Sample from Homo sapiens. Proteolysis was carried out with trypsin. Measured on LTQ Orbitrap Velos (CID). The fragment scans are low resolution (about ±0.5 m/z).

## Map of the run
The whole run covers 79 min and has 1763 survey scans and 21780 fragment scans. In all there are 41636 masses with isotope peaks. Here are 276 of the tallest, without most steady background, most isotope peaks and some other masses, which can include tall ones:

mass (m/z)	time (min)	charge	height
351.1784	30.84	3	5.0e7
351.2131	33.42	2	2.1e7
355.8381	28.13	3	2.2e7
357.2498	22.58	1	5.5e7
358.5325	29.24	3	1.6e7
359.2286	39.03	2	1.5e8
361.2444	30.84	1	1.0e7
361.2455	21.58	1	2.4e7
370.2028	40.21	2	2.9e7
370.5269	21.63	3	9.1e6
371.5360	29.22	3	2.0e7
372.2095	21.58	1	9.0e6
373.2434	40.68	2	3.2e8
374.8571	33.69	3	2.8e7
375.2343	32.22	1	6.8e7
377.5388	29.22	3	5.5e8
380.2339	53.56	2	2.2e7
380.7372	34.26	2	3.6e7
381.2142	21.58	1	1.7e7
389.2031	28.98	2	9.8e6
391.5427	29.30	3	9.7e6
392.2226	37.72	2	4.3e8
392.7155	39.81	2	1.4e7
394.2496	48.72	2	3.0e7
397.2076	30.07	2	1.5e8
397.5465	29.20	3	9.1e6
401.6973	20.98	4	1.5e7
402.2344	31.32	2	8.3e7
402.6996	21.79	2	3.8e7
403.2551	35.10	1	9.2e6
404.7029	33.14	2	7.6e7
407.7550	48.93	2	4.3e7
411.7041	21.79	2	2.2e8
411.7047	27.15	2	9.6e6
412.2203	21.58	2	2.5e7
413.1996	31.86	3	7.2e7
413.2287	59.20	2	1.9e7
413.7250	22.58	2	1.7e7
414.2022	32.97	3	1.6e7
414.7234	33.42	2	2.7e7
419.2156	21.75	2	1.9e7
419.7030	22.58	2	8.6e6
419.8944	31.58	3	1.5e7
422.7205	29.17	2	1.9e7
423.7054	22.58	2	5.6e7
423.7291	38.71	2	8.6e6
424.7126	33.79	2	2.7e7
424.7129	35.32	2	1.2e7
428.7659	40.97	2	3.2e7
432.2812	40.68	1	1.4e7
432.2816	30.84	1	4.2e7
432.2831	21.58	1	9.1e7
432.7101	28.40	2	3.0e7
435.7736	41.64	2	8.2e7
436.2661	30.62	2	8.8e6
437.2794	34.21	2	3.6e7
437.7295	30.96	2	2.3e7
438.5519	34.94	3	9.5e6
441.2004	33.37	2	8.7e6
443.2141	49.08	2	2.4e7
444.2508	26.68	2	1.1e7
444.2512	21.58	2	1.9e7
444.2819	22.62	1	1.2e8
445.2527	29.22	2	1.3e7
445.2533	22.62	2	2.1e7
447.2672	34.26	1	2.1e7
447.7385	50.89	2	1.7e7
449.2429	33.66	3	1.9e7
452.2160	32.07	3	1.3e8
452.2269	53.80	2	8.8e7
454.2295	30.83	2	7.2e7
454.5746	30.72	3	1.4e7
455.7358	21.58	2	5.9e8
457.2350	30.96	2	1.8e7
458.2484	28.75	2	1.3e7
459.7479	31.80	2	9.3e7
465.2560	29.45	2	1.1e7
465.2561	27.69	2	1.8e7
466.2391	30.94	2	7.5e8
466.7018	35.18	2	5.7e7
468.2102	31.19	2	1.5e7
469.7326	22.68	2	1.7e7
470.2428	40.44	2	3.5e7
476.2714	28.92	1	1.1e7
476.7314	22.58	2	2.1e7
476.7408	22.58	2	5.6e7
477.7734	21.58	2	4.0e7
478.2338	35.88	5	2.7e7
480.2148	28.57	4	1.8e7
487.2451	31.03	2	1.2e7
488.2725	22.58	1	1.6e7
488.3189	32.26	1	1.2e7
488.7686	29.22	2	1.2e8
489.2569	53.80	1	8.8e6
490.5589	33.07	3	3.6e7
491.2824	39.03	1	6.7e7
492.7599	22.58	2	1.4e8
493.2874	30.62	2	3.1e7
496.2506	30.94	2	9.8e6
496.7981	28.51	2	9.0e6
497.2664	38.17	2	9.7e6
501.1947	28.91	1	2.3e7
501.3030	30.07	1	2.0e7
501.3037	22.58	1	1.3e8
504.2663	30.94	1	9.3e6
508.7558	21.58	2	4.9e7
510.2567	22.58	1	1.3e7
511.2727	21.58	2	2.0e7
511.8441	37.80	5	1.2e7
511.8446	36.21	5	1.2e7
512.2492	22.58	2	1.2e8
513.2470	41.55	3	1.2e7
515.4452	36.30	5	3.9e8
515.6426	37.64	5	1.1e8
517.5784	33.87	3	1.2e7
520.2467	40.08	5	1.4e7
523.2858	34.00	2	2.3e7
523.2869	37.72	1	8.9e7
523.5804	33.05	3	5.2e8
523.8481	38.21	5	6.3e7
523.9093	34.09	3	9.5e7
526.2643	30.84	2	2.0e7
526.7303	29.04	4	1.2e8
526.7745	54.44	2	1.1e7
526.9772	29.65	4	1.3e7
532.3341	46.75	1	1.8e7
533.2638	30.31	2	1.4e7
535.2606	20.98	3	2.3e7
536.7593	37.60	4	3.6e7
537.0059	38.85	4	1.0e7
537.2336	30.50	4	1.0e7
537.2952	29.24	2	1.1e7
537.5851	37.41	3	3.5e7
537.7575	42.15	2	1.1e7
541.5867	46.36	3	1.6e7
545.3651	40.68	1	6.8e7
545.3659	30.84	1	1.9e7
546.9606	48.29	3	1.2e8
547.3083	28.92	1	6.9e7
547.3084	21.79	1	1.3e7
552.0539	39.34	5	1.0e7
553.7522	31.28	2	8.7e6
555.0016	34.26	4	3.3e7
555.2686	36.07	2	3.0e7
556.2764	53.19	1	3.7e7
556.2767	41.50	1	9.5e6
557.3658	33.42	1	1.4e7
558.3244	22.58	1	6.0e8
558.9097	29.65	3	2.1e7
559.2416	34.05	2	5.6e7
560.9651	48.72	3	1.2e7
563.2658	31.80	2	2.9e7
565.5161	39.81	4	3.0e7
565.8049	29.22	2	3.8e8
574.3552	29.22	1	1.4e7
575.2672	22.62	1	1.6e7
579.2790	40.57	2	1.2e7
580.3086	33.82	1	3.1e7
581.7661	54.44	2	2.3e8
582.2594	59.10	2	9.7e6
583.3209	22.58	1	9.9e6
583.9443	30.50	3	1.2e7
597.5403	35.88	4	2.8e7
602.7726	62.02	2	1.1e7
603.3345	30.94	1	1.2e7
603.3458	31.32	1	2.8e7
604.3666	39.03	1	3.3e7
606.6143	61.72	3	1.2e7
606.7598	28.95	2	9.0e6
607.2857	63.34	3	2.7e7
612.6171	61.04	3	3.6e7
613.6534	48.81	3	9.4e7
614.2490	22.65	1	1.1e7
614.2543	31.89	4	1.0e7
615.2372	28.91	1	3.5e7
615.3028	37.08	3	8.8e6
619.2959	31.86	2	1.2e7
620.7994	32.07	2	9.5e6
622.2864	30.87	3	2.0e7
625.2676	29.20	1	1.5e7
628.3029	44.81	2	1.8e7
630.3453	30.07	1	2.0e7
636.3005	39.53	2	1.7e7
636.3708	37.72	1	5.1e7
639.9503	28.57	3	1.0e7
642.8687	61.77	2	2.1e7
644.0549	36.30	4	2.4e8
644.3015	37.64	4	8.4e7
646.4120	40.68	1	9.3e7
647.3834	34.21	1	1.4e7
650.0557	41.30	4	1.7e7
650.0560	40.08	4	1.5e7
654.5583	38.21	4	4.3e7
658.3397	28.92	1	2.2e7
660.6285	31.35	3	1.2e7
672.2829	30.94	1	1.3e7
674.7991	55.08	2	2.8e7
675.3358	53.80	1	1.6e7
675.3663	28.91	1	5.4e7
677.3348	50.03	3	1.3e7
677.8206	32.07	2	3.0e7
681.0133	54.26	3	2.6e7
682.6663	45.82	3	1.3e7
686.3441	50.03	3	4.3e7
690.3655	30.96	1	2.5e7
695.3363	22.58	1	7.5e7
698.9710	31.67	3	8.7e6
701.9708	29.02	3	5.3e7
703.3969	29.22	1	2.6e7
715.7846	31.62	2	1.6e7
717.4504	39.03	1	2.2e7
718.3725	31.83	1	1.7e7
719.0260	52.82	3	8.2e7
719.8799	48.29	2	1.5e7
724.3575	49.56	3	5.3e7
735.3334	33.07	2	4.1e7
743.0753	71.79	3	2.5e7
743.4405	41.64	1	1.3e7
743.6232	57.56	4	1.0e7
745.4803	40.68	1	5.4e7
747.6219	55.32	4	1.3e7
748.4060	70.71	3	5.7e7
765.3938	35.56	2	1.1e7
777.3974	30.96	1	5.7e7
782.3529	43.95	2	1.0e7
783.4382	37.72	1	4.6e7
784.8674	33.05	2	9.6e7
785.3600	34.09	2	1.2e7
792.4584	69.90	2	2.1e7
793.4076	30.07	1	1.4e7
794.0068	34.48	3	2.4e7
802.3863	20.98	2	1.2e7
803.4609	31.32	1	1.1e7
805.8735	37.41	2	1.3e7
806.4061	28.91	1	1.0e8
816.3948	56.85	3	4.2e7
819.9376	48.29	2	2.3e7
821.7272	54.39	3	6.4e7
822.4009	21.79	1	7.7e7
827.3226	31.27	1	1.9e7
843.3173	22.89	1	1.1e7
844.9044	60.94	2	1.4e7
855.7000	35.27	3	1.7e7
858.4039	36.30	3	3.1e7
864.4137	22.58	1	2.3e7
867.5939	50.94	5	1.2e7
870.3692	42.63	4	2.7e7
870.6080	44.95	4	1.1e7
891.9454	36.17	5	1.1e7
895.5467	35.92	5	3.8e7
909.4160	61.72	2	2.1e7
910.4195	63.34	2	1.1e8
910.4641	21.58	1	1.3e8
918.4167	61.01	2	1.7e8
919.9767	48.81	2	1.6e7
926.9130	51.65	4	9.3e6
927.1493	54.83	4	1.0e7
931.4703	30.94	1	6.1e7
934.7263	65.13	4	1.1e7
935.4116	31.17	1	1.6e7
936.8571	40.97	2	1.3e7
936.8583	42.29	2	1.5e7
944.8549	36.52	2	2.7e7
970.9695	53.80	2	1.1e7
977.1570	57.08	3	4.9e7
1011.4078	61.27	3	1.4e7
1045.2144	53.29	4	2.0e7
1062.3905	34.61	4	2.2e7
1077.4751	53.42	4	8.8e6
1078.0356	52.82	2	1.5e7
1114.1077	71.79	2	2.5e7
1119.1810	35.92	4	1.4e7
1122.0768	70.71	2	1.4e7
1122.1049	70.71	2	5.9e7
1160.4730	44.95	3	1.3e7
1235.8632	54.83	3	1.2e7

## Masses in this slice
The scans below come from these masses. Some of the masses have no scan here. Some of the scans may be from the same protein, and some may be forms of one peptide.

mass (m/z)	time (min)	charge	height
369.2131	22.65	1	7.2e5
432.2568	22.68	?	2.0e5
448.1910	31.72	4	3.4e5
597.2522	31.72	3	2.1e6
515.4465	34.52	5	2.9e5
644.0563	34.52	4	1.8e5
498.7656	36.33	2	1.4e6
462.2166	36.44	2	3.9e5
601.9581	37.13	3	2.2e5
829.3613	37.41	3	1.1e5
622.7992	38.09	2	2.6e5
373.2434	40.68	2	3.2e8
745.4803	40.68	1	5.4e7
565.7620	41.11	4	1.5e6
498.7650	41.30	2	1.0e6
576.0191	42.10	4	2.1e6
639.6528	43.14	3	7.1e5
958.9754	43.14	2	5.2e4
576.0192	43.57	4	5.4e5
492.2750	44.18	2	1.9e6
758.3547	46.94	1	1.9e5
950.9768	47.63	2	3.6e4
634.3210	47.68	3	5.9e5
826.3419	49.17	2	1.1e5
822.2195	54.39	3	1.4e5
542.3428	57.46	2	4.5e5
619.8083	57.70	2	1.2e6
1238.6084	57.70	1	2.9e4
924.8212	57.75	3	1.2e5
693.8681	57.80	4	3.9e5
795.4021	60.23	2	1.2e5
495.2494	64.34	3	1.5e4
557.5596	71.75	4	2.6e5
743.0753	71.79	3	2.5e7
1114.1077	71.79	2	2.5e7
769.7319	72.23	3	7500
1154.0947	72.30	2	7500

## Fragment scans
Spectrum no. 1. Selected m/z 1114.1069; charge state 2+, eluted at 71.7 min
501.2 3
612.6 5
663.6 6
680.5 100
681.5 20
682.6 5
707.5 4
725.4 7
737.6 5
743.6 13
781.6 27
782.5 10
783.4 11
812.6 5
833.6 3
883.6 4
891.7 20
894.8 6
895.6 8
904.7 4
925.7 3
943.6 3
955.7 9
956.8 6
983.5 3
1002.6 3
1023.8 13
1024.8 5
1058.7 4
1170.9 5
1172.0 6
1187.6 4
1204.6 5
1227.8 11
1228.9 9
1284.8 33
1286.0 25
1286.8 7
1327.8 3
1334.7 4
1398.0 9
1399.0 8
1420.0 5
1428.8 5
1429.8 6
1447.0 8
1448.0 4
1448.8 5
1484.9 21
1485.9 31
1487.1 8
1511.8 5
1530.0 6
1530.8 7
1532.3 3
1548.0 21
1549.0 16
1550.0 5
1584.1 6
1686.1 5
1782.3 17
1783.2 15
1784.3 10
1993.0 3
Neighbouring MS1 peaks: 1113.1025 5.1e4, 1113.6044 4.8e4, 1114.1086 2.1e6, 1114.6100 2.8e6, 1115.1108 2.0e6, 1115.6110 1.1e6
Matched peaks: 663.6 -> y6-NH3 | 680.5 -> y6 | 681.5 -> y6 M+1 | 725.4 -> b7-H2O | 743.6 -> b7 | 781.6 -> y7 | 782.5 -> y7 M+1 | 812.6 -> b8-H2O | 891.7 -> y17++ | 894.8 -> y8 | 925.7 -> b9-H2O | 943.6 -> b9 | 955.7 -> y18++ | 983.5 -> b10-NH3 | 1023.8 -> y9 | 1024.8 -> y9 M+1 | 1170.9 -> y10 | 1204.6 -> b12 | 1227.8 -> y11 | 1228.9 -> y11 M+1 | 1284.8 -> y12 | 1286.0 -> y12 M+1 | 1398.0 -> y13 | 1399.0 -> y13 M+1 | 1429.8 -> b14-NH3 | 1484.9 -> y14 | 1530.0 -> b15-H2O | 1530.8 -> b15-NH3 | 1548.0 -> b15 | 1549.0 -> b15 M+1 | 1584.1 -> y15 | 1782.3 -> y17 | 1783.2 -> y17 M+1
Putative peptide: MSVQPTVSLGGFEITPPVVLR
Confidence: very strong
Protein: Nucleophosmin (NPM1, P06748)

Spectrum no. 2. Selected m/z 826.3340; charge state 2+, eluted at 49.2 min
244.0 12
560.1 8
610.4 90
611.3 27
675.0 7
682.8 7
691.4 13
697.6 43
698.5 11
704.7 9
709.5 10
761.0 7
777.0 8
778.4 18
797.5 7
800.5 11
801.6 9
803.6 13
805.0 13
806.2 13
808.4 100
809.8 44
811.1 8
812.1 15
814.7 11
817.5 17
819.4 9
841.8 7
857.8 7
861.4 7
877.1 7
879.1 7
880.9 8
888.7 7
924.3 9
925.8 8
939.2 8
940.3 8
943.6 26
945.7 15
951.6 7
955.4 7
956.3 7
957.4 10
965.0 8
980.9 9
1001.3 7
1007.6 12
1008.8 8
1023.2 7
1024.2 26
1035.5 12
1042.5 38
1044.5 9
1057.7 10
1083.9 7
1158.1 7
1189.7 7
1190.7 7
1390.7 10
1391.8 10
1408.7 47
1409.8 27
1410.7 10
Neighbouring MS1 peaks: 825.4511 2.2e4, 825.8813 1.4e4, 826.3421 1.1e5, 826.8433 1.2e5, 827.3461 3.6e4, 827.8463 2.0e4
Matched peaks: 244.0 -> y2 | 560.1 -> b5-H2O | 610.4 -> y5 | 611.3 -> y5 M+1 | 691.4 -> b6-H2O | 697.6 -> y6 | 698.5 -> y6 M+1 | 704.7 -> y12++ | 709.5 -> b6 | 817.5 -> p-H2O++ | 943.6 -> y8 | 955.4 -> b8 | 1042.5 -> b9 | 1057.7 -> y9-NH3 | 1189.7 -> y10 | 1390.7 -> b12-H2O or y12-NH3 | 1408.7 -> b12 | 1409.8 -> b12 M+1
Putative peptide: EDSMDMDMSPLRPQ
Confidence: moderate
Protein: Nucleophosmin (NPM1, P06748), if the peptide is right

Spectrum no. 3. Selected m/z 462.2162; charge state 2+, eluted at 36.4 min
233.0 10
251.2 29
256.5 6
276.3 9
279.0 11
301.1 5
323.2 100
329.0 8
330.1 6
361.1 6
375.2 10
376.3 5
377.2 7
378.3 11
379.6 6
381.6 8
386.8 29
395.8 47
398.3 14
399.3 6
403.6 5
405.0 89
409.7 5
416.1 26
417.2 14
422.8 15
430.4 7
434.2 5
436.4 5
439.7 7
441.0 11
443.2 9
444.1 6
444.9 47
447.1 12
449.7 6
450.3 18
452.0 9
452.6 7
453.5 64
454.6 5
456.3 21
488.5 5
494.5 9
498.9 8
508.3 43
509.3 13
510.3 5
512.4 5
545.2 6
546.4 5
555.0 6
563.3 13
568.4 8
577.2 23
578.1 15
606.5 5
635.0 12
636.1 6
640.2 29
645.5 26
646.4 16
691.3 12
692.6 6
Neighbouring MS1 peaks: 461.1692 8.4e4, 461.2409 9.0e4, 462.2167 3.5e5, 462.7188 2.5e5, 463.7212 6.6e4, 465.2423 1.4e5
Matched peaks: 233.0 -> y2 | 251.2 -> a2 | 279.0 -> b2 | 323.2 -> y5++ | 361.1 -> y3 | 395.8 -> b6++ or y6-H2O++ | 405.0 -> y6++ | 416.1 -> b3 | 453.5 -> p-H2O++ | 508.3 -> y4 | 509.3 -> y4 M+1 | 545.2 -> b4-H2O | 563.3 -> b4 | 645.5 -> y5 | 691.3 -> b5
Putative peptide: DYHFKVD
Confidence: very strong
Protein: Nucleophosmin (NPM1, P06748)

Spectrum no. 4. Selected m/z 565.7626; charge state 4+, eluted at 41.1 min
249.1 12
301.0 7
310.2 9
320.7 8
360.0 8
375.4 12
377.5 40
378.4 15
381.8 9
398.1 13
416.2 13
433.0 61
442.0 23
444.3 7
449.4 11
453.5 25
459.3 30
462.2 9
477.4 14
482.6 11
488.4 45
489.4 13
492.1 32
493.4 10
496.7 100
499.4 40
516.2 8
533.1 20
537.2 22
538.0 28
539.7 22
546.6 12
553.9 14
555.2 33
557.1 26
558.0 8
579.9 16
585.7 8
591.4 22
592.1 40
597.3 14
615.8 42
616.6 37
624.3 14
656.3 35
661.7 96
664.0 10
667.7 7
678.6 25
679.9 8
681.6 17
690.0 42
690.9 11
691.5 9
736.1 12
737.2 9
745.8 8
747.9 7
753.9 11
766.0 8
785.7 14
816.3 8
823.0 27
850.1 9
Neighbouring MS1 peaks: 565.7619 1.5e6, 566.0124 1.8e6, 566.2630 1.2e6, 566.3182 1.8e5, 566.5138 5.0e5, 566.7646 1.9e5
Matched peaks: 375.4 -> y3 | 398.1 -> b3-H2O | 416.2 -> b3 | 442.0 -> y7++ | 453.5 -> b7++ | 488.4 -> y4 | 489.4 -> y4 M+1 | 499.4 -> y8++ | 615.8 -> y15+++ | 661.7 -> y16+++ | 678.6 -> y11++ | 690.0 -> b11++ | 691.5 -> b5 | 736.1 -> y12++ | 785.7 -> y13++ | 823.0 -> b13++
Putative peptide: DYHFKVDNDEN[Deamidated]EHQLSLR
Confidence: moderate
Not ruled out: DYHFKVDN[Deamidated]DENEHQLSLR (very weak); DYHFKVDNDENEHQ[Deamidated]LSLR (very weak)
Protein: Nucleophosmin (NPM1, P06748)

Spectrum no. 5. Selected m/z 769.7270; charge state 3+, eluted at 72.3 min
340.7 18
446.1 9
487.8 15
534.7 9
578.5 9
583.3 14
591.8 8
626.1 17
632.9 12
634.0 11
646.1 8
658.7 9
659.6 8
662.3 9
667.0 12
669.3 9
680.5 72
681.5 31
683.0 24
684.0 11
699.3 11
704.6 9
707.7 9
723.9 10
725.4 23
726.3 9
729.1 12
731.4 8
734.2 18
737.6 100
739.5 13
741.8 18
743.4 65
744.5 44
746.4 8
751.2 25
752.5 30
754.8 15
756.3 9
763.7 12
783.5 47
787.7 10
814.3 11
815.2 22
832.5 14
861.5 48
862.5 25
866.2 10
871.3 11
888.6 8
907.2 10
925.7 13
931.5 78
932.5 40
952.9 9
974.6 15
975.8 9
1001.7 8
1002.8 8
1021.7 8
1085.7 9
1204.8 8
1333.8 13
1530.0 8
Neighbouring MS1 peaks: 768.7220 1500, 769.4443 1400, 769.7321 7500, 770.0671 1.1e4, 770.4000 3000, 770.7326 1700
Against scan 1, the neutral mass is about 79.96 Da heavier. Shared peaks include that scan's b7, b12 and y6. Shifted by that mass, divided by the ion's charge: that scan's y7 to 861.5, y8 to 974.6, y17++ to 931.5.
Matched peaks: 446.1 -> b4 | 487.8 -> y8++ | 626.1 -> y10++ | 646.1 -> y11-NH3++ | 680.5 -> y6 | 681.5 -> y6 M+1 | 683.0 -> y12++ | 723.9 -> b14++ | 725.4 -> b7-H2O | 726.3 -> b7-H2O M+1 | 734.2 -> y14-H3PO4++ | 739.5 -> y13++ | 743.4 -> b7 | 814.3 -> b15++ or b16-H3PO4++ | 832.5 -> y15++ | 861.5 -> y7 | 931.5 -> y17++ | 974.6 -> y8 | 975.8 -> y8 M+1 | 1001.7 -> b19-H2O++ | 1204.8 -> b12 | 1333.8 -> b13 | 1530.0 -> b15-H3PO4
Putative peptide: MSVQPTVSLGGFEIT[Phospho]PPVVLR
Confidence: very strong
Protein: Nucleophosmin (NPM1, P06748)

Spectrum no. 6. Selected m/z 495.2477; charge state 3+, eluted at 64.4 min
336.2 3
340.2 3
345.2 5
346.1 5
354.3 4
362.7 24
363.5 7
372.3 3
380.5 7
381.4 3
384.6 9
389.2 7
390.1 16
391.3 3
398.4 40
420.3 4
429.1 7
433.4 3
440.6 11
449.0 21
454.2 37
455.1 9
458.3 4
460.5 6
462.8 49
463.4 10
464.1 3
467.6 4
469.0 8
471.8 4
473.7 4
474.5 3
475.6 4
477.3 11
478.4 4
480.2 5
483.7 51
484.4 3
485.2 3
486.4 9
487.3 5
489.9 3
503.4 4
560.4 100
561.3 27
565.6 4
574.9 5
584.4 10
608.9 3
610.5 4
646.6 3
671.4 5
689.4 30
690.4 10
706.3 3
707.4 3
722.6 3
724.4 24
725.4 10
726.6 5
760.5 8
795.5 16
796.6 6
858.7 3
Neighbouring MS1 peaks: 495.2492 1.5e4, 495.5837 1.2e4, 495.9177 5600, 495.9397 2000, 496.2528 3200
Matched peaks: 362.7 -> b6++ | 398.4 -> b7++ | 462.8 -> b8++ | 503.4 -> y4 | 560.4 -> y5 | 561.3 -> y5 M+1 | 689.4 -> y6 | 690.4 -> y6 M+1 | 724.4 -> b6 | 725.4 -> b6 M+1 | 760.5 -> y7 | 795.5 -> b7 | 796.6 -> b7 M+1
Putative peptide: [Acetyl]-LLHGFNAEGIHFS
Confidence: moderate
Protein: Dimethyladenosine transferase (DIMT1, Q9UNQ2), if the peptide is right

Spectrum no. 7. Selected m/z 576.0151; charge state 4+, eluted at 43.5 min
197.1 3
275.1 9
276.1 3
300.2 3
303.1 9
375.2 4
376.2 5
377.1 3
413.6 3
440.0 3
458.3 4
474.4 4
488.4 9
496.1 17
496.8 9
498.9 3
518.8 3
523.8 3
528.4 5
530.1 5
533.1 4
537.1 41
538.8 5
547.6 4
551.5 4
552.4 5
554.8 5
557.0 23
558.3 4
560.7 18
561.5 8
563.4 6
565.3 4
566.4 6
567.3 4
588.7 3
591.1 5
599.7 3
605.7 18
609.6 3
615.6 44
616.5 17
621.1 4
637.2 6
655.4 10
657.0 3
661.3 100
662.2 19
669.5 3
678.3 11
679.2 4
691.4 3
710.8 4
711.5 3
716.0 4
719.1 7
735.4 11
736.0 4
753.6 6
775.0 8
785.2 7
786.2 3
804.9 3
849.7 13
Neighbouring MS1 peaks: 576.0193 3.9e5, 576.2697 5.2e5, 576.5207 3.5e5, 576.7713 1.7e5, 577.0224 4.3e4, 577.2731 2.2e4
Matched peaks: 303.1 -> b2-H2O or b4++ | 375.2 -> y3 | 458.3 -> b3 | 488.4 -> y4 | 605.7 -> b14+++ | 615.6 -> y15+++ | 621.1 -> y10++ | 661.3 -> y16+++ | 678.3 -> y11++ | 735.4 -> y12++ | 753.6 -> y6
Putative peptide: [Acetyl]-DYHFKVDNDENEHQLSLR
Confidence: strong
Protein: Nucleophosmin (NPM1, P06748)

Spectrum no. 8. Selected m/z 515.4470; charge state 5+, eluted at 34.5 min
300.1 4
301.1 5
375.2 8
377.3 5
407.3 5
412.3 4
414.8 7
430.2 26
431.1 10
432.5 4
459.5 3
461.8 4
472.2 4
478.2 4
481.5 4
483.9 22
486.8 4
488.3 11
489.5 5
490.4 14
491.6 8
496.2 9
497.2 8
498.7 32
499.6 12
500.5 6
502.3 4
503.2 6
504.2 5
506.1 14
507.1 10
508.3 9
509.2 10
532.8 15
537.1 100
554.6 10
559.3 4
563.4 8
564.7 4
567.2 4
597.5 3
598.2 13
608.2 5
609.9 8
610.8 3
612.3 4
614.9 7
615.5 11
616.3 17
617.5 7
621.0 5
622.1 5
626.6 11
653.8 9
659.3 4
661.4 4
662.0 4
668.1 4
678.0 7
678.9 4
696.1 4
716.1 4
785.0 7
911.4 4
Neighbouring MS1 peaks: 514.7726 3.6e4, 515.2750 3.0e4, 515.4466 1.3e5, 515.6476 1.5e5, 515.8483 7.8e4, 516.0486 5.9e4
Compared with scan 7, the neutral mass is about 272.17 Da heavier. Shared peaks include scan 7's y3, y4, y10++, y11++ and y15+++.
Matched peaks: 375.2 -> y3 | 430.2 -> b4 | 431.1 -> b4 M+1 | 488.3 -> y4 | 498.7 -> y8++ | 563.4 -> y9++ | 615.5 -> y15+++ | 616.3 -> y5 | 617.5 -> y5 M+1 | 621.0 -> y10++ | 678.0 -> y11++ | 785.0 -> y13++
Putative peptide: ADKDYHFKVDNDENEHQLSLR
Confidence: very strong
Protein: Nucleophosmin (NPM1, P06748)

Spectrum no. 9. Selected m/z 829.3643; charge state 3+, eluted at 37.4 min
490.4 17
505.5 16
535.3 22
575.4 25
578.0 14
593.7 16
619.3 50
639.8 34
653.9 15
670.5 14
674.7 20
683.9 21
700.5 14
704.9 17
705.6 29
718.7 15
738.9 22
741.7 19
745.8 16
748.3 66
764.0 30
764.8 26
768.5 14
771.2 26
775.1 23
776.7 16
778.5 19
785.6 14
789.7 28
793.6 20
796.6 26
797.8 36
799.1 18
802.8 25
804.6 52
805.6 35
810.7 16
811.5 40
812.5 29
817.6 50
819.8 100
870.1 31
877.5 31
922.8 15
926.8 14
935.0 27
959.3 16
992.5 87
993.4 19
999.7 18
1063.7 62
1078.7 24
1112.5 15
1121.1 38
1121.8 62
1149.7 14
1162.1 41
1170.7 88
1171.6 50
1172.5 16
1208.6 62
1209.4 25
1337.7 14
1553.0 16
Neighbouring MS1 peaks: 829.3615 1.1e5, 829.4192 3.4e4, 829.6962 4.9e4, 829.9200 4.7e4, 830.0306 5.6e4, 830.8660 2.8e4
Matched peaks: 490.4 -> y4 | 535.3 -> b5 | 575.4 -> b11++ | 619.3 -> y5 | 639.8 -> b12++ | 704.9 -> y12++ | 705.6 -> b7 | 748.3 -> y6 or b14++ | 796.6 -> b15-H2O++ | 810.7 -> y21+++ | 870.1 -> b16++ | 877.5 -> y7 | 992.5 -> y8 | 993.4 -> y8 M+1 | 1063.7 -> b19++ | 1078.7 -> b10 | 1121.1 -> b20++ | 1149.7 -> b11 | 1170.7 -> b21++ | 1208.6 -> y10 | 1209.4 -> y10 M+1 | 1337.7 -> y11
Putative peptide: GQHLVAVEEDAESEDEEEEDVK
Confidence: very strong
Protein: Nucleophosmin (NPM1, P06748)

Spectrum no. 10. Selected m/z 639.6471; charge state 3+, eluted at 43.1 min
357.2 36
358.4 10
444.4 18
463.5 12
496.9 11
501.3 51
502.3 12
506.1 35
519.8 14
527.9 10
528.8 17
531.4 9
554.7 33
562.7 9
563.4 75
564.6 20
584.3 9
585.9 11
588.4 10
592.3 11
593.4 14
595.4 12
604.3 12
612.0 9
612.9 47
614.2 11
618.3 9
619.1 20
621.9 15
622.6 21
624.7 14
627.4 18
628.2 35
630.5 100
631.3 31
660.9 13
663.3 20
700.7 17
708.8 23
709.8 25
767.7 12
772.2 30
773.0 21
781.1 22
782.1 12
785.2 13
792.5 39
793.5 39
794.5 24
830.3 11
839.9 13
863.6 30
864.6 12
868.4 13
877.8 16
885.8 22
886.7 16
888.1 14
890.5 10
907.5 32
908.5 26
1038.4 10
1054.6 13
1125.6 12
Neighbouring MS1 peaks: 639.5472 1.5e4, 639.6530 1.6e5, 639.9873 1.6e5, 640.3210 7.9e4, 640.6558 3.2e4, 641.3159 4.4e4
Matched peaks: 357.2 -> y3 | 358.4 -> y3 M+1 | 444.4 -> y4 | 463.5 -> b4 | 501.3 -> y5 | 502.3 -> y5 M+1 | 506.1 -> b9++ | 527.9 -> y9++ | 592.3 -> b5 | 628.2 -> y11++ | 630.5 -> y6 | 663.3 -> y12++ or b6 | 781.1 -> b14++ | 792.5 -> b7 | 863.6 -> b8 | 864.6 -> b8 M+1 | 907.5 -> y8 | 1054.6 -> y9 | 1125.6 -> y10
Putative peptide: LHIVEAEAM[Oxidation]NYEGSPIK
Confidence: very strong
Protein: Nucleophosmin (NPM1, P06748)

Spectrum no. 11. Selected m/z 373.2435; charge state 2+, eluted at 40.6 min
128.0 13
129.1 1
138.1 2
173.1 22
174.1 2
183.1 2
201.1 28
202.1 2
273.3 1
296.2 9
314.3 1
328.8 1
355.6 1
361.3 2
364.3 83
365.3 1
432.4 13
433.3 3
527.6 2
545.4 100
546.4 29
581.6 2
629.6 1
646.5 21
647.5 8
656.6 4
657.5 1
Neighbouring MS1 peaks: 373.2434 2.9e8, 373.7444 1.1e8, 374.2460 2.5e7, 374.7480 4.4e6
Matched peaks: 173.1 -> a2 | 201.1 -> b2 | 296.2 -> b3-H2O | 361.3 -> y3 | 364.3 -> p-H2O++ | 432.4 -> y4 | 433.3 -> y4 M+1 | 545.4 -> y5 | 546.4 -> y5 M+1 | 646.5 -> y6 | 647.5 -> y6 M+1
Putative peptide: VTLATLK
Confidence: strong
Protein: Nucleophosmin (NPM1, P06748)

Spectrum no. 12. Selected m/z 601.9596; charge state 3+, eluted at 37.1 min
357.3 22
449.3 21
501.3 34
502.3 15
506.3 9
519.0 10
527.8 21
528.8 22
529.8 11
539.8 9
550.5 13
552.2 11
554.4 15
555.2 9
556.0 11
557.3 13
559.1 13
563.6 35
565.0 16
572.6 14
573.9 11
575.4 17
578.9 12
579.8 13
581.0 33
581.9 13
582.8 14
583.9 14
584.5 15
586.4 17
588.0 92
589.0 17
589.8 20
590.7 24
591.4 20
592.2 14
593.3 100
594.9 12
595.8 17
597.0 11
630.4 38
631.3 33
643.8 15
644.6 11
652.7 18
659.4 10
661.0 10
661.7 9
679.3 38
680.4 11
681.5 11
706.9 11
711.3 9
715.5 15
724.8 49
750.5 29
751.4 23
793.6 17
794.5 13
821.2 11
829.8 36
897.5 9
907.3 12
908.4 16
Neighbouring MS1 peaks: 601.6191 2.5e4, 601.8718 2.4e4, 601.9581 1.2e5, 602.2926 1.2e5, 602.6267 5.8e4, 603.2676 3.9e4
Compared with scan 10, this peptide measures about 113.06 Da lighter. Recurring here: scan 10's y3, y5, y6 and y9++. Moved by the same mass, divided by the ion's charge: that scan's b7 to 679.3 (b6 here), b8 to 750.5 (b7 here), b9++ to 449.3 (b8++ here).
Matched peaks: 357.3 -> y3 | 449.3 -> b8++ | 501.3 -> y5 | 502.3 -> y5 M+1 | 506.3 -> b9++ | 527.8 -> y9++ | 563.6 -> y10++ | 588.0 -> b10++ | 630.4 -> y6 | 679.3 -> b6 | 680.4 -> b6 M+1 | 750.5 -> b7 | 793.6 -> y7 | 829.8 -> b15++ | 897.5 -> b8
Putative peptide: HIVEAEAM[Oxidation]NYEGSPIK
Confidence: very strong
Protein: Nucleophosmin (NPM1, P06748)

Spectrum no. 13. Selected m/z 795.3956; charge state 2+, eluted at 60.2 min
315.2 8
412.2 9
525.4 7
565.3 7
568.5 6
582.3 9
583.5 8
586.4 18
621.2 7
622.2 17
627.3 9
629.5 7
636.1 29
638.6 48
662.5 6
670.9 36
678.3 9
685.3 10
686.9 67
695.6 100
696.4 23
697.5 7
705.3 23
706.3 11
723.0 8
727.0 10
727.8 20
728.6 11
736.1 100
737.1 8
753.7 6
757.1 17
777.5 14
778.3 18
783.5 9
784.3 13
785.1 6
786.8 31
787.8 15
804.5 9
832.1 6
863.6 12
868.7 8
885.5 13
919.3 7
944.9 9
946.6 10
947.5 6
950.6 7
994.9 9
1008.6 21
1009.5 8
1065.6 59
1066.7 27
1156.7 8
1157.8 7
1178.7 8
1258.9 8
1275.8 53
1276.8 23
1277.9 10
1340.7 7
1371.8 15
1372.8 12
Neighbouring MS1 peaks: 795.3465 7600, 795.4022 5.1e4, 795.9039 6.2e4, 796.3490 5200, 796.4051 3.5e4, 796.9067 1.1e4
Matched peaks: 315.2 -> b3 | 412.2 -> b4 | 525.4 -> b5 | 565.3 -> b6-NH3 | 568.5 -> y5 | 582.3 -> b6 | 622.2 -> b12++ | 629.5 -> y12-H2O++ | 638.6 -> y12++ | 695.6 -> y13++ | 705.3 -> y6 | 706.3 -> y6 M+1 | 736.1 -> b14++ | 786.8 -> p-H2O++ | 804.5 -> y7 | 885.5 -> b9 | 1008.6 -> y9 | 1009.5 -> y9 M+1 | 1065.6 -> y10 | 1066.7 -> y10 M+1 | 1178.7 -> y11 | 1275.8 -> y12 | 1276.8 -> y12 M+1 | 1371.8 -> b13 | 1372.8 -> b13 M+1
Putative peptide: SINPLGGFVHYGEVT
Confidence: very strong
Protein: Large ribosomal subunit protein uL3 (RPL3, P39023)

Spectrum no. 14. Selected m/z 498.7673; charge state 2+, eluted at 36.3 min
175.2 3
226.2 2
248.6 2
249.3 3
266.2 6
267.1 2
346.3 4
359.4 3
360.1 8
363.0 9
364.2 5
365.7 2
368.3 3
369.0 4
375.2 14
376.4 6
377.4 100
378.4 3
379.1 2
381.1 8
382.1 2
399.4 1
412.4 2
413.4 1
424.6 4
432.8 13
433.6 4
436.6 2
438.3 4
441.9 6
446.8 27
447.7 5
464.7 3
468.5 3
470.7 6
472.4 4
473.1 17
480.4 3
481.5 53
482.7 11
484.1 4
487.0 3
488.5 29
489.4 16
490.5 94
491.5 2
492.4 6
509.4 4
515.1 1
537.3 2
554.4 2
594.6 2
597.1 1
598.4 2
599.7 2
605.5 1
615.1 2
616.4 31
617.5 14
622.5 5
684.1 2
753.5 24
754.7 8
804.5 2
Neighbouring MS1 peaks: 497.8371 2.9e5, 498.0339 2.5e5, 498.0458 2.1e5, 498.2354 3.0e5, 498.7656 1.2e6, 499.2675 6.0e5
Against scan 8, this peptide measures about 1576.68 Da lighter. Shared peaks include scan 8's y3, y4 and y5.
Matched peaks: 175.2 -> y1 | 226.2 -> b2-H2O | 363.0 -> b3-H2O | 375.2 -> y3 | 377.4 -> y6++ | 381.1 -> b3 | 382.1 -> b3 M+1 | 432.8 -> y7-H2O++ | 488.5 -> y4 | 492.4 -> b4-NH3 | 509.4 -> b4 | 616.4 -> y5 | 617.5 -> y5 M+1 | 622.5 -> b5 | 753.5 -> y6 | 804.5 -> b7-H2O
Putative peptide: NEHQLSLR
Confidence: very strong
Protein: Nucleophosmin (NPM1, P06748)

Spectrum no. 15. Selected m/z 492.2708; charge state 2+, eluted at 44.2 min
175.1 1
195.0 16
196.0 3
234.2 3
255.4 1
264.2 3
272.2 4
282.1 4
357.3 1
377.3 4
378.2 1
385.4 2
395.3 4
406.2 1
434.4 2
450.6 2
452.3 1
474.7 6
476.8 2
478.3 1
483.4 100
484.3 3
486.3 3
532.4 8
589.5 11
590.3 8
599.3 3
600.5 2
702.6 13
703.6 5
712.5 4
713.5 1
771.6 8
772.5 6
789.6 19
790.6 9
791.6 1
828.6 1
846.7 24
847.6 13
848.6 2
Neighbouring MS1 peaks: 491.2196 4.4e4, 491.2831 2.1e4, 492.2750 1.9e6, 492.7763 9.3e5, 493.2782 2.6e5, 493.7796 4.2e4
Matched peaks: 195.0 -> b2 | 264.2 -> b3-H2O | 272.2 -> y2 | 282.1 -> b3 | 377.3 -> b4-H2O | 378.2 -> b4-H2O M+1 | 385.4 -> y3 | 395.3 -> b4 | 452.3 -> b5 | 483.4 -> p-H2O++ | 532.4 -> y4 | 589.5 -> y5 | 599.3 -> b6 | 702.6 -> y6 | 703.6 -> y6 M+1 | 712.5 -> b7 | 713.5 -> b7 M+1 | 771.6 -> y7-H2O | 789.6 -> y7 | 790.6 -> y7 M+1 | 828.6 -> y8-H2O | 846.7 -> y8 | 847.6 -> y8 M+1
Putative peptide: HGSLGFLPR
Confidence: very strong
Protein: Large ribosomal subunit protein uL3 (RPL3, P39023)

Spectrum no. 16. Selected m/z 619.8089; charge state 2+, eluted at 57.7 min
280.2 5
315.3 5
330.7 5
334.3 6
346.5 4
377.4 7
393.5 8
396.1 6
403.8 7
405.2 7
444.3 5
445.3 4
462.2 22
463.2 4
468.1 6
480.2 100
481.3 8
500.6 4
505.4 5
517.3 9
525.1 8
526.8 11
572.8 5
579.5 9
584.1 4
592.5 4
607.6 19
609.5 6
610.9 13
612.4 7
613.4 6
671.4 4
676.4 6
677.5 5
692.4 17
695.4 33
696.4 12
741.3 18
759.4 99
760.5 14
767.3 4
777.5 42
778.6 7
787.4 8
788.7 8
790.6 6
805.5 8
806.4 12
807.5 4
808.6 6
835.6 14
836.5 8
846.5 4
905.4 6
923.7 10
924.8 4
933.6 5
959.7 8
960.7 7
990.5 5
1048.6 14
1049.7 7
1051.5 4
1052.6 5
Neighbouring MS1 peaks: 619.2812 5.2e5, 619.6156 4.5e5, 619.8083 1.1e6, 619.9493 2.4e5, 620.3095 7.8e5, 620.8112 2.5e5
Matched peaks: 280.2 -> y3 | 334.3 -> b3 | 393.5 -> y4 | 444.3 -> b4-H2O | 462.2 -> b4 | 463.2 -> b4 M+1 | 480.2 -> y5 | 481.3 -> y5 M+1 | 579.5 -> y6 | 610.9 -> p-H2O++ | 741.3 -> b7-H2O | 759.4 -> b7 | 760.5 -> b7 M+1 | 777.5 -> y8 | 778.6 -> y8 M+1 | 846.5 -> b8 | 905.4 -> y9 | 959.7 -> b9
Putative peptide: M[Oxidation]SVQPTVSLGGF
Confidence: very strong
Protein: Nucleophosmin (NPM1, P06748)

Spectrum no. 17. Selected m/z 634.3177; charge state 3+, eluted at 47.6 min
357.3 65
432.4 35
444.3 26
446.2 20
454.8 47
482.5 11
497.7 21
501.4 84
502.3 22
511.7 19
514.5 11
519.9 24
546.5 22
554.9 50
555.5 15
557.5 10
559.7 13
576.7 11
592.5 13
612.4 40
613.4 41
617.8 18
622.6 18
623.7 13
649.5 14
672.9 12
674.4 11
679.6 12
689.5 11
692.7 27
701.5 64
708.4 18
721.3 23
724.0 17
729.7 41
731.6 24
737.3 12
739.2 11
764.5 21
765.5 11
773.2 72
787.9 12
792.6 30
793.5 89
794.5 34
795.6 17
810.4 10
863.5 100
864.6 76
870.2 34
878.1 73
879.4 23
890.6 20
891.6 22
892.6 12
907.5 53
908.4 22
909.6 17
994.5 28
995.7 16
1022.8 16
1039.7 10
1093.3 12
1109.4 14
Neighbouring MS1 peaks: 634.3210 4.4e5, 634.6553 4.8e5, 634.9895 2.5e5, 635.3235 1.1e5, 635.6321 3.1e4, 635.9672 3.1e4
Relative to scan 10, this peptide measures about 15.99 Da lighter. Recurring here: scan 10's b5, b7, b8, y3, y4, y5 and y8. Moved by the same mass, divided by the ion's charge: that scan's b14++ to 773.2, y9++ to 519.9.
Matched peaks: 357.3 -> y3 | 432.4 -> b8++ | 444.3 -> y4 | 501.4 -> y5 | 502.3 -> y5 M+1 | 519.9 -> y9++ | 554.9 -> b10++ | 555.5 -> y10++ | 592.5 -> b5 | 613.4 -> y6-NH3 | 729.7 -> b13++ | 773.2 -> b14++ | 792.6 -> b7 | 793.5 -> y7 | 794.5 -> y7 M+1 | 863.5 -> b8 | 878.1 -> b16++ | 907.5 -> y8 | 908.4 -> y8 M+1 | 994.5 -> b9 | 995.7 -> b9 M+1
Putative peptide: LHIVEAEAMNYEGSPIK
Confidence: very strong
Protein: Nucleophosmin (NPM1, P06748)

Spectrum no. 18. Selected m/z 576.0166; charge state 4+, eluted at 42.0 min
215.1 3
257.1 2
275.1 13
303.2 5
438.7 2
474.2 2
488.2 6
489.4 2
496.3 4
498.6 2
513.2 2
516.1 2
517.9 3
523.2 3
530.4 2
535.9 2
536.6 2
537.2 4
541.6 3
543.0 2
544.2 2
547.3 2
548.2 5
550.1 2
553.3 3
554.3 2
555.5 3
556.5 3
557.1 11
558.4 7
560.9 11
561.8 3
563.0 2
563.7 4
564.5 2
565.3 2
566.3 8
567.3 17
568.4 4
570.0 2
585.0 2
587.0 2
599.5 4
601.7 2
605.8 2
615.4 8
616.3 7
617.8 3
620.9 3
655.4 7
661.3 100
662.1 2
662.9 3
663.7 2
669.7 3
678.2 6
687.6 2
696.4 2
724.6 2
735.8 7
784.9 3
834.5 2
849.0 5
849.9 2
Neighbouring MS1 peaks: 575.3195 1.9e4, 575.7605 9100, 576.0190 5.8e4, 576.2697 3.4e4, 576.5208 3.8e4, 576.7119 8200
Same precursor as scan 7, but 2 min earlier. Recurring here: that scan's y4, y10++ and y16+++.
Matched peaks: 488.2 -> y4 | 489.4 -> y4 M+1 | 566.3 -> y14+++ | 620.9 -> y10++ | 661.3 -> y16+++ | 784.9 -> y13++ | 849.0 -> y14++
Putative peptide: [Acetyl]-DYHFKVDNDENEHQLSLR
Confidence: moderate
Protein: Nucleophosmin (NPM1, P06748), if the peptide is right

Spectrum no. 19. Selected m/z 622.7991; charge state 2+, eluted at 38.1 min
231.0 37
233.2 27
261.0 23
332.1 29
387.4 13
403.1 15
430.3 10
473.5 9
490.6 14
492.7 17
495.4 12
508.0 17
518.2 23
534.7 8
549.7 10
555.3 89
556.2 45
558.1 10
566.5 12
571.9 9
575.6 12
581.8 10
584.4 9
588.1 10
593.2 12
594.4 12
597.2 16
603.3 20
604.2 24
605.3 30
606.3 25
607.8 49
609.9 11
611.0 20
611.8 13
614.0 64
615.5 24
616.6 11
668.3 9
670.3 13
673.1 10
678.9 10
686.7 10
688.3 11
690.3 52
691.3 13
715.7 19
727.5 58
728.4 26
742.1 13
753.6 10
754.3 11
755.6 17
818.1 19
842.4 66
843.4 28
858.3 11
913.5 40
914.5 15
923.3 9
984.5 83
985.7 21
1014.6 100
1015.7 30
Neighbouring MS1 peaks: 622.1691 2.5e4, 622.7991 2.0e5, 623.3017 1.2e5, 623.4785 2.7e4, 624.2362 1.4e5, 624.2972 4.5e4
Matched peaks: 231.0 -> y2 | 233.2 -> a2 | 261.0 -> b2 | 332.1 -> b3 | 403.1 -> b4 | 492.7 -> y10++ | 518.2 -> b5 | 555.3 -> y5 | 614.0 -> p-H2O++ | 670.3 -> y6 | 690.3 -> b7 | 691.3 -> b7 M+1 | 727.5 -> y7 | 728.4 -> y7 M+1 | 842.4 -> y8 | 843.4 -> y8 M+1 | 858.3 -> b9 | 913.5 -> y9 | 914.5 -> y9 M+1 | 984.5 -> y10 | 1014.6 -> b10 | 1015.7 -> b10 M+1
Putative peptide: FLAADGDPARPD
Confidence: very strong
Protein: Activator of basal transcription 1 (ABT1, Q9ULW3)

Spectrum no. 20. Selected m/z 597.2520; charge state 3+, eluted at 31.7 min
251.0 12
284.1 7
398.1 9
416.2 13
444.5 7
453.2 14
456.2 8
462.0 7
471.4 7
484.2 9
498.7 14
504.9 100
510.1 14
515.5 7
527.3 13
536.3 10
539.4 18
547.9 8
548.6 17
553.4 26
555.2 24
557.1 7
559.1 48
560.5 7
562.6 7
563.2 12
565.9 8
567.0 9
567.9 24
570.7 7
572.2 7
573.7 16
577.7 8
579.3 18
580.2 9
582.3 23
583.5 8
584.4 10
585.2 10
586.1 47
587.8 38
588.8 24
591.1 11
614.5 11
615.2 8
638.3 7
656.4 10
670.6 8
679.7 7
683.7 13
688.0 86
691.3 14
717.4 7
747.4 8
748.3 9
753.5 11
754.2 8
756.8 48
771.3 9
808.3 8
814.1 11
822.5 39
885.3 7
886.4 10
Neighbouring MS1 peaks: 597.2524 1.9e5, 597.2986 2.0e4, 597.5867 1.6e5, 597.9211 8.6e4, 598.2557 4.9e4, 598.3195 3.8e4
Relative to scan 3, the neutral mass is about 866.32 Da heavier. The peaks in common include that scan's b3, b4 and b5. Shifted by that mass, divided by the ion's charge: scan 3's y5++ to 756.8 (y12++ here).
Matched peaks: 251.0 -> a2 | 284.1 -> y2 | 398.1 -> b3-H2O | 416.2 -> b3 | 504.9 -> y12+++ | 527.3 -> y4 | 563.2 -> b4 | 567.9 -> b9++ | 614.5 -> y10++ | 638.3 -> y5-H2O | 656.4 -> y5 | 688.0 -> y11++ | 691.3 -> b5 | 747.4 -> y12-H2O++ | 756.8 -> y12++ | 771.3 -> y6 | 822.5 -> b13++ | 885.3 -> y7
Putative peptide: DYHFKVDNDENEHQ
Confidence: very strong
Protein: Nucleophosmin (NPM1, P06748)

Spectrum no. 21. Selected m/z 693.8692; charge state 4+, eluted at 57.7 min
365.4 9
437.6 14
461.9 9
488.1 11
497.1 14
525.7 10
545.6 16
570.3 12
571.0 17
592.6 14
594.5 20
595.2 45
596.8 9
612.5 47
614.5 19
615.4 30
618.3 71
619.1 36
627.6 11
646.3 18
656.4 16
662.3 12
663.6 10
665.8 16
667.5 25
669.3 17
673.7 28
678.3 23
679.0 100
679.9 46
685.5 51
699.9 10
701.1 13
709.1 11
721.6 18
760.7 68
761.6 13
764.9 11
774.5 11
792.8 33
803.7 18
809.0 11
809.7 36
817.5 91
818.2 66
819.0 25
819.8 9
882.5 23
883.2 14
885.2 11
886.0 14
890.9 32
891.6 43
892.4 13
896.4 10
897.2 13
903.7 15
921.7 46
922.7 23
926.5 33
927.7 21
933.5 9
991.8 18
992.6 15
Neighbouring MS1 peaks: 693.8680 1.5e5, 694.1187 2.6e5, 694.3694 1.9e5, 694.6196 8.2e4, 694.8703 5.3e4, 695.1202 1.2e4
Matched peaks: 570.3 -> b10++ | 614.5 -> y12++ | 618.3 -> y17+++ | 627.6 -> b11++ | 646.3 -> y6 | 679.0 -> y13++ | 709.1 -> b12++ | 760.7 -> y14++ | 817.5 -> y15++ | 890.9 -> y16++ | 926.5 -> y17++
Putative peptide: ELHIVEAEAM[Oxidation]NYEGSPIKVTLATLK
Confidence: very strong
Protein: Nucleophosmin (NPM1, P06748)

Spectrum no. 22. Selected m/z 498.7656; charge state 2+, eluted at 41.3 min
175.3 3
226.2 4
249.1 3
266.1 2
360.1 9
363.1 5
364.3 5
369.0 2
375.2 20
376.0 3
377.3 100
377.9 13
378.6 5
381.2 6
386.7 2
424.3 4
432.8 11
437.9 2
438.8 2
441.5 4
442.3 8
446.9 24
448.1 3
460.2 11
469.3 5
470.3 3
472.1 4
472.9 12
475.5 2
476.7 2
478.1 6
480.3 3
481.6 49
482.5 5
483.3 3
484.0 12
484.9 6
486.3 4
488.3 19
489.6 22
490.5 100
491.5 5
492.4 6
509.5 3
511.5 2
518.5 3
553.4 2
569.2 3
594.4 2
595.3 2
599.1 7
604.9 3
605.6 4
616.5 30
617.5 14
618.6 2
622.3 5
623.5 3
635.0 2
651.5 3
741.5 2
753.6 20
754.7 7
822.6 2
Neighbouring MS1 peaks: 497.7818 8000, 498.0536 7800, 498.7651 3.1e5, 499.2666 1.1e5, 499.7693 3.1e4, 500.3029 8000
Same precursor as scan 14, but 5 min later. Shared peaks include that scan's b3, b5, y1, y3, y4, y5, y6 and y6++.
Matched peaks: 175.3 -> y1 | 226.2 -> b2-H2O | 363.1 -> b3-H2O | 375.2 -> y3 | 377.3 -> y6++ | 381.2 -> b3 | 432.8 -> y7-H2O++ | 488.3 -> y4 | 489.6 -> p-H2O++ | 616.5 -> y5 | 617.5 -> y5 M+1 | 622.3 -> b5 | 753.6 -> y6 | 754.7 -> y6 M+1
Putative peptide: NEHQLSLR
Confidence: very strong
Protein: Nucleophosmin (NPM1, P06748)

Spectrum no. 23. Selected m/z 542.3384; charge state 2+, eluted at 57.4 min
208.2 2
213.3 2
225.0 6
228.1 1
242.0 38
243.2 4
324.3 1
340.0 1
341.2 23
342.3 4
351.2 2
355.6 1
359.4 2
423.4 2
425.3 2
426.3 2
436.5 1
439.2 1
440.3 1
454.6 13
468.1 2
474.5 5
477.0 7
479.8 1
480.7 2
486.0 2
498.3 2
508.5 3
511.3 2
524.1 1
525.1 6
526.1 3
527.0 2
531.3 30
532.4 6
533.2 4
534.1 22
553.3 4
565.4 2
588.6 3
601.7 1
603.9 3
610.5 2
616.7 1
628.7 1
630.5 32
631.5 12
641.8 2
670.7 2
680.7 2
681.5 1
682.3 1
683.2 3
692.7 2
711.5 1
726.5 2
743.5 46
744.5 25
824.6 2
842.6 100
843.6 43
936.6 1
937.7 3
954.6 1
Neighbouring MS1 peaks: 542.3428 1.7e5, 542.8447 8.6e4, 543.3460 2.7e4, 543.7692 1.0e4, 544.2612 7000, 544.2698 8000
Matched peaks: 242.0 -> b2 | 341.2 -> b3 | 359.4 -> y3 | 426.3 -> a4 | 454.6 -> b4 | 474.5 -> y4 | 486.0 -> y9++ | 531.3 -> y5 | 532.4 -> y5 M+1 | 553.3 -> b5 | 630.5 -> y6 | 631.5 -> y6 M+1 | 726.5 -> y7-NH3 | 743.5 -> y7 | 744.5 -> y7 M+1 | 842.6 -> y8 | 843.6 -> y8 M+1 | 937.7 -> b9
Putative peptide: LQVLVGDVLK
Confidence: very strong
Protein: Dimethyladenosine transferase (DIMT1, Q9UNQ2)

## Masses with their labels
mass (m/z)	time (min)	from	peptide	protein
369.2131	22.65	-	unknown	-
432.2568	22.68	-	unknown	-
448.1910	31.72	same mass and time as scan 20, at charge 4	DYHFKVDNDENEHQ	NPM1
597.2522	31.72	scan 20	DYHFKVDNDENEHQ	NPM1
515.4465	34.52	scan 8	ADKDYHFKVDNDENEHQLSLR	NPM1
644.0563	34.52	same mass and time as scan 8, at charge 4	ADKDYHFKVDNDENEHQLSLR	NPM1
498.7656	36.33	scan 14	NEHQLSLR	NPM1
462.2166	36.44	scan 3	DYHFKVD	NPM1
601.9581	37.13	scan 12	HIVEAEAM[Oxidation]NYEGSPIK	NPM1
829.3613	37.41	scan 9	GQHLVAVEEDAESEDEEEEDVK	NPM1
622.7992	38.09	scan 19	FLAADGDPARPD	ABT1
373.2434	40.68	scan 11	VTLATLK	NPM1
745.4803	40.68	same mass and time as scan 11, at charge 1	VTLATLK	NPM1
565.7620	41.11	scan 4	DYHFKVDNDEN[Deamidated]EHQLSLR (site uncertain)	NPM1
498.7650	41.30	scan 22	NEHQLSLR	NPM1
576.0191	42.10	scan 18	[Acetyl]-DYHFKVDNDENEHQLSLR (uncertain)	NPM1, if the peptide is right
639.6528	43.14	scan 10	LHIVEAEAM[Oxidation]NYEGSPIK	NPM1
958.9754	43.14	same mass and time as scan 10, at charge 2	LHIVEAEAM[Oxidation]NYEGSPIK	NPM1
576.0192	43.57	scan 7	[Acetyl]-DYHFKVDNDENEHQLSLR	NPM1
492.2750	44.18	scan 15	HGSLGFLPR	RPL3
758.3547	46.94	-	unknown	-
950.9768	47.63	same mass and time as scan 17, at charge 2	LHIVEAEAMNYEGSPIK	NPM1
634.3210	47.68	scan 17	LHIVEAEAMNYEGSPIK	NPM1
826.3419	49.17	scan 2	EDSMDMDMSPLRPQ (uncertain)	NPM1, if the peptide is right
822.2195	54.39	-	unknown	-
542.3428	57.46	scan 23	LQVLVGDVLK	DIMT1
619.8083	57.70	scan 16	M[Oxidation]SVQPTVSLGGF	NPM1
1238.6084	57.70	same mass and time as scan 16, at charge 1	M[Oxidation]SVQPTVSLGGF	NPM1
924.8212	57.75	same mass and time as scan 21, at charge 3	ELHIVEAEAM[Oxidation]NYEGSPIKVTLATLK	NPM1
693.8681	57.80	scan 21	ELHIVEAEAM[Oxidation]NYEGSPIKVTLATLK	NPM1
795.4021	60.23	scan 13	SINPLGGFVHYGEVT	RPL3
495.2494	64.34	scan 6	[Acetyl]-LLHGFNAEGIHFS (uncertain)	DIMT1, if the peptide is right
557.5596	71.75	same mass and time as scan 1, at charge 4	MSVQPTVSLGGFEITPPVVLR	NPM1
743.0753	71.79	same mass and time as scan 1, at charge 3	MSVQPTVSLGGFEITPPVVLR	NPM1
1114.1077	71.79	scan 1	MSVQPTVSLGGFEITPPVVLR	NPM1
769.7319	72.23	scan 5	MSVQPTVSLGGFEIT[Phospho]PPVVLR	NPM1
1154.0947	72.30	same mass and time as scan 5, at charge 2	MSVQPTVSLGGFEIT[Phospho]PPVVLR	NPM1

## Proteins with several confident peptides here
- Scans 1, 3, 4, 5, 7, 8, 9, 10, 11, 12, 14, 16, 17, 20, 21 and 22: 12 peptides of Nucleophosmin (NPM1, P06748). These scans cover residues 25-45, 56-101 and 113-134 of its 294 residues. Scans 2 and 18 may belong here too.
- Scans 13 and 15: 2 peptides of Large ribosomal subunit protein uL3 (RPL3, P39023). These scans cover residues 11-19 and 313-327 of its 403 residues.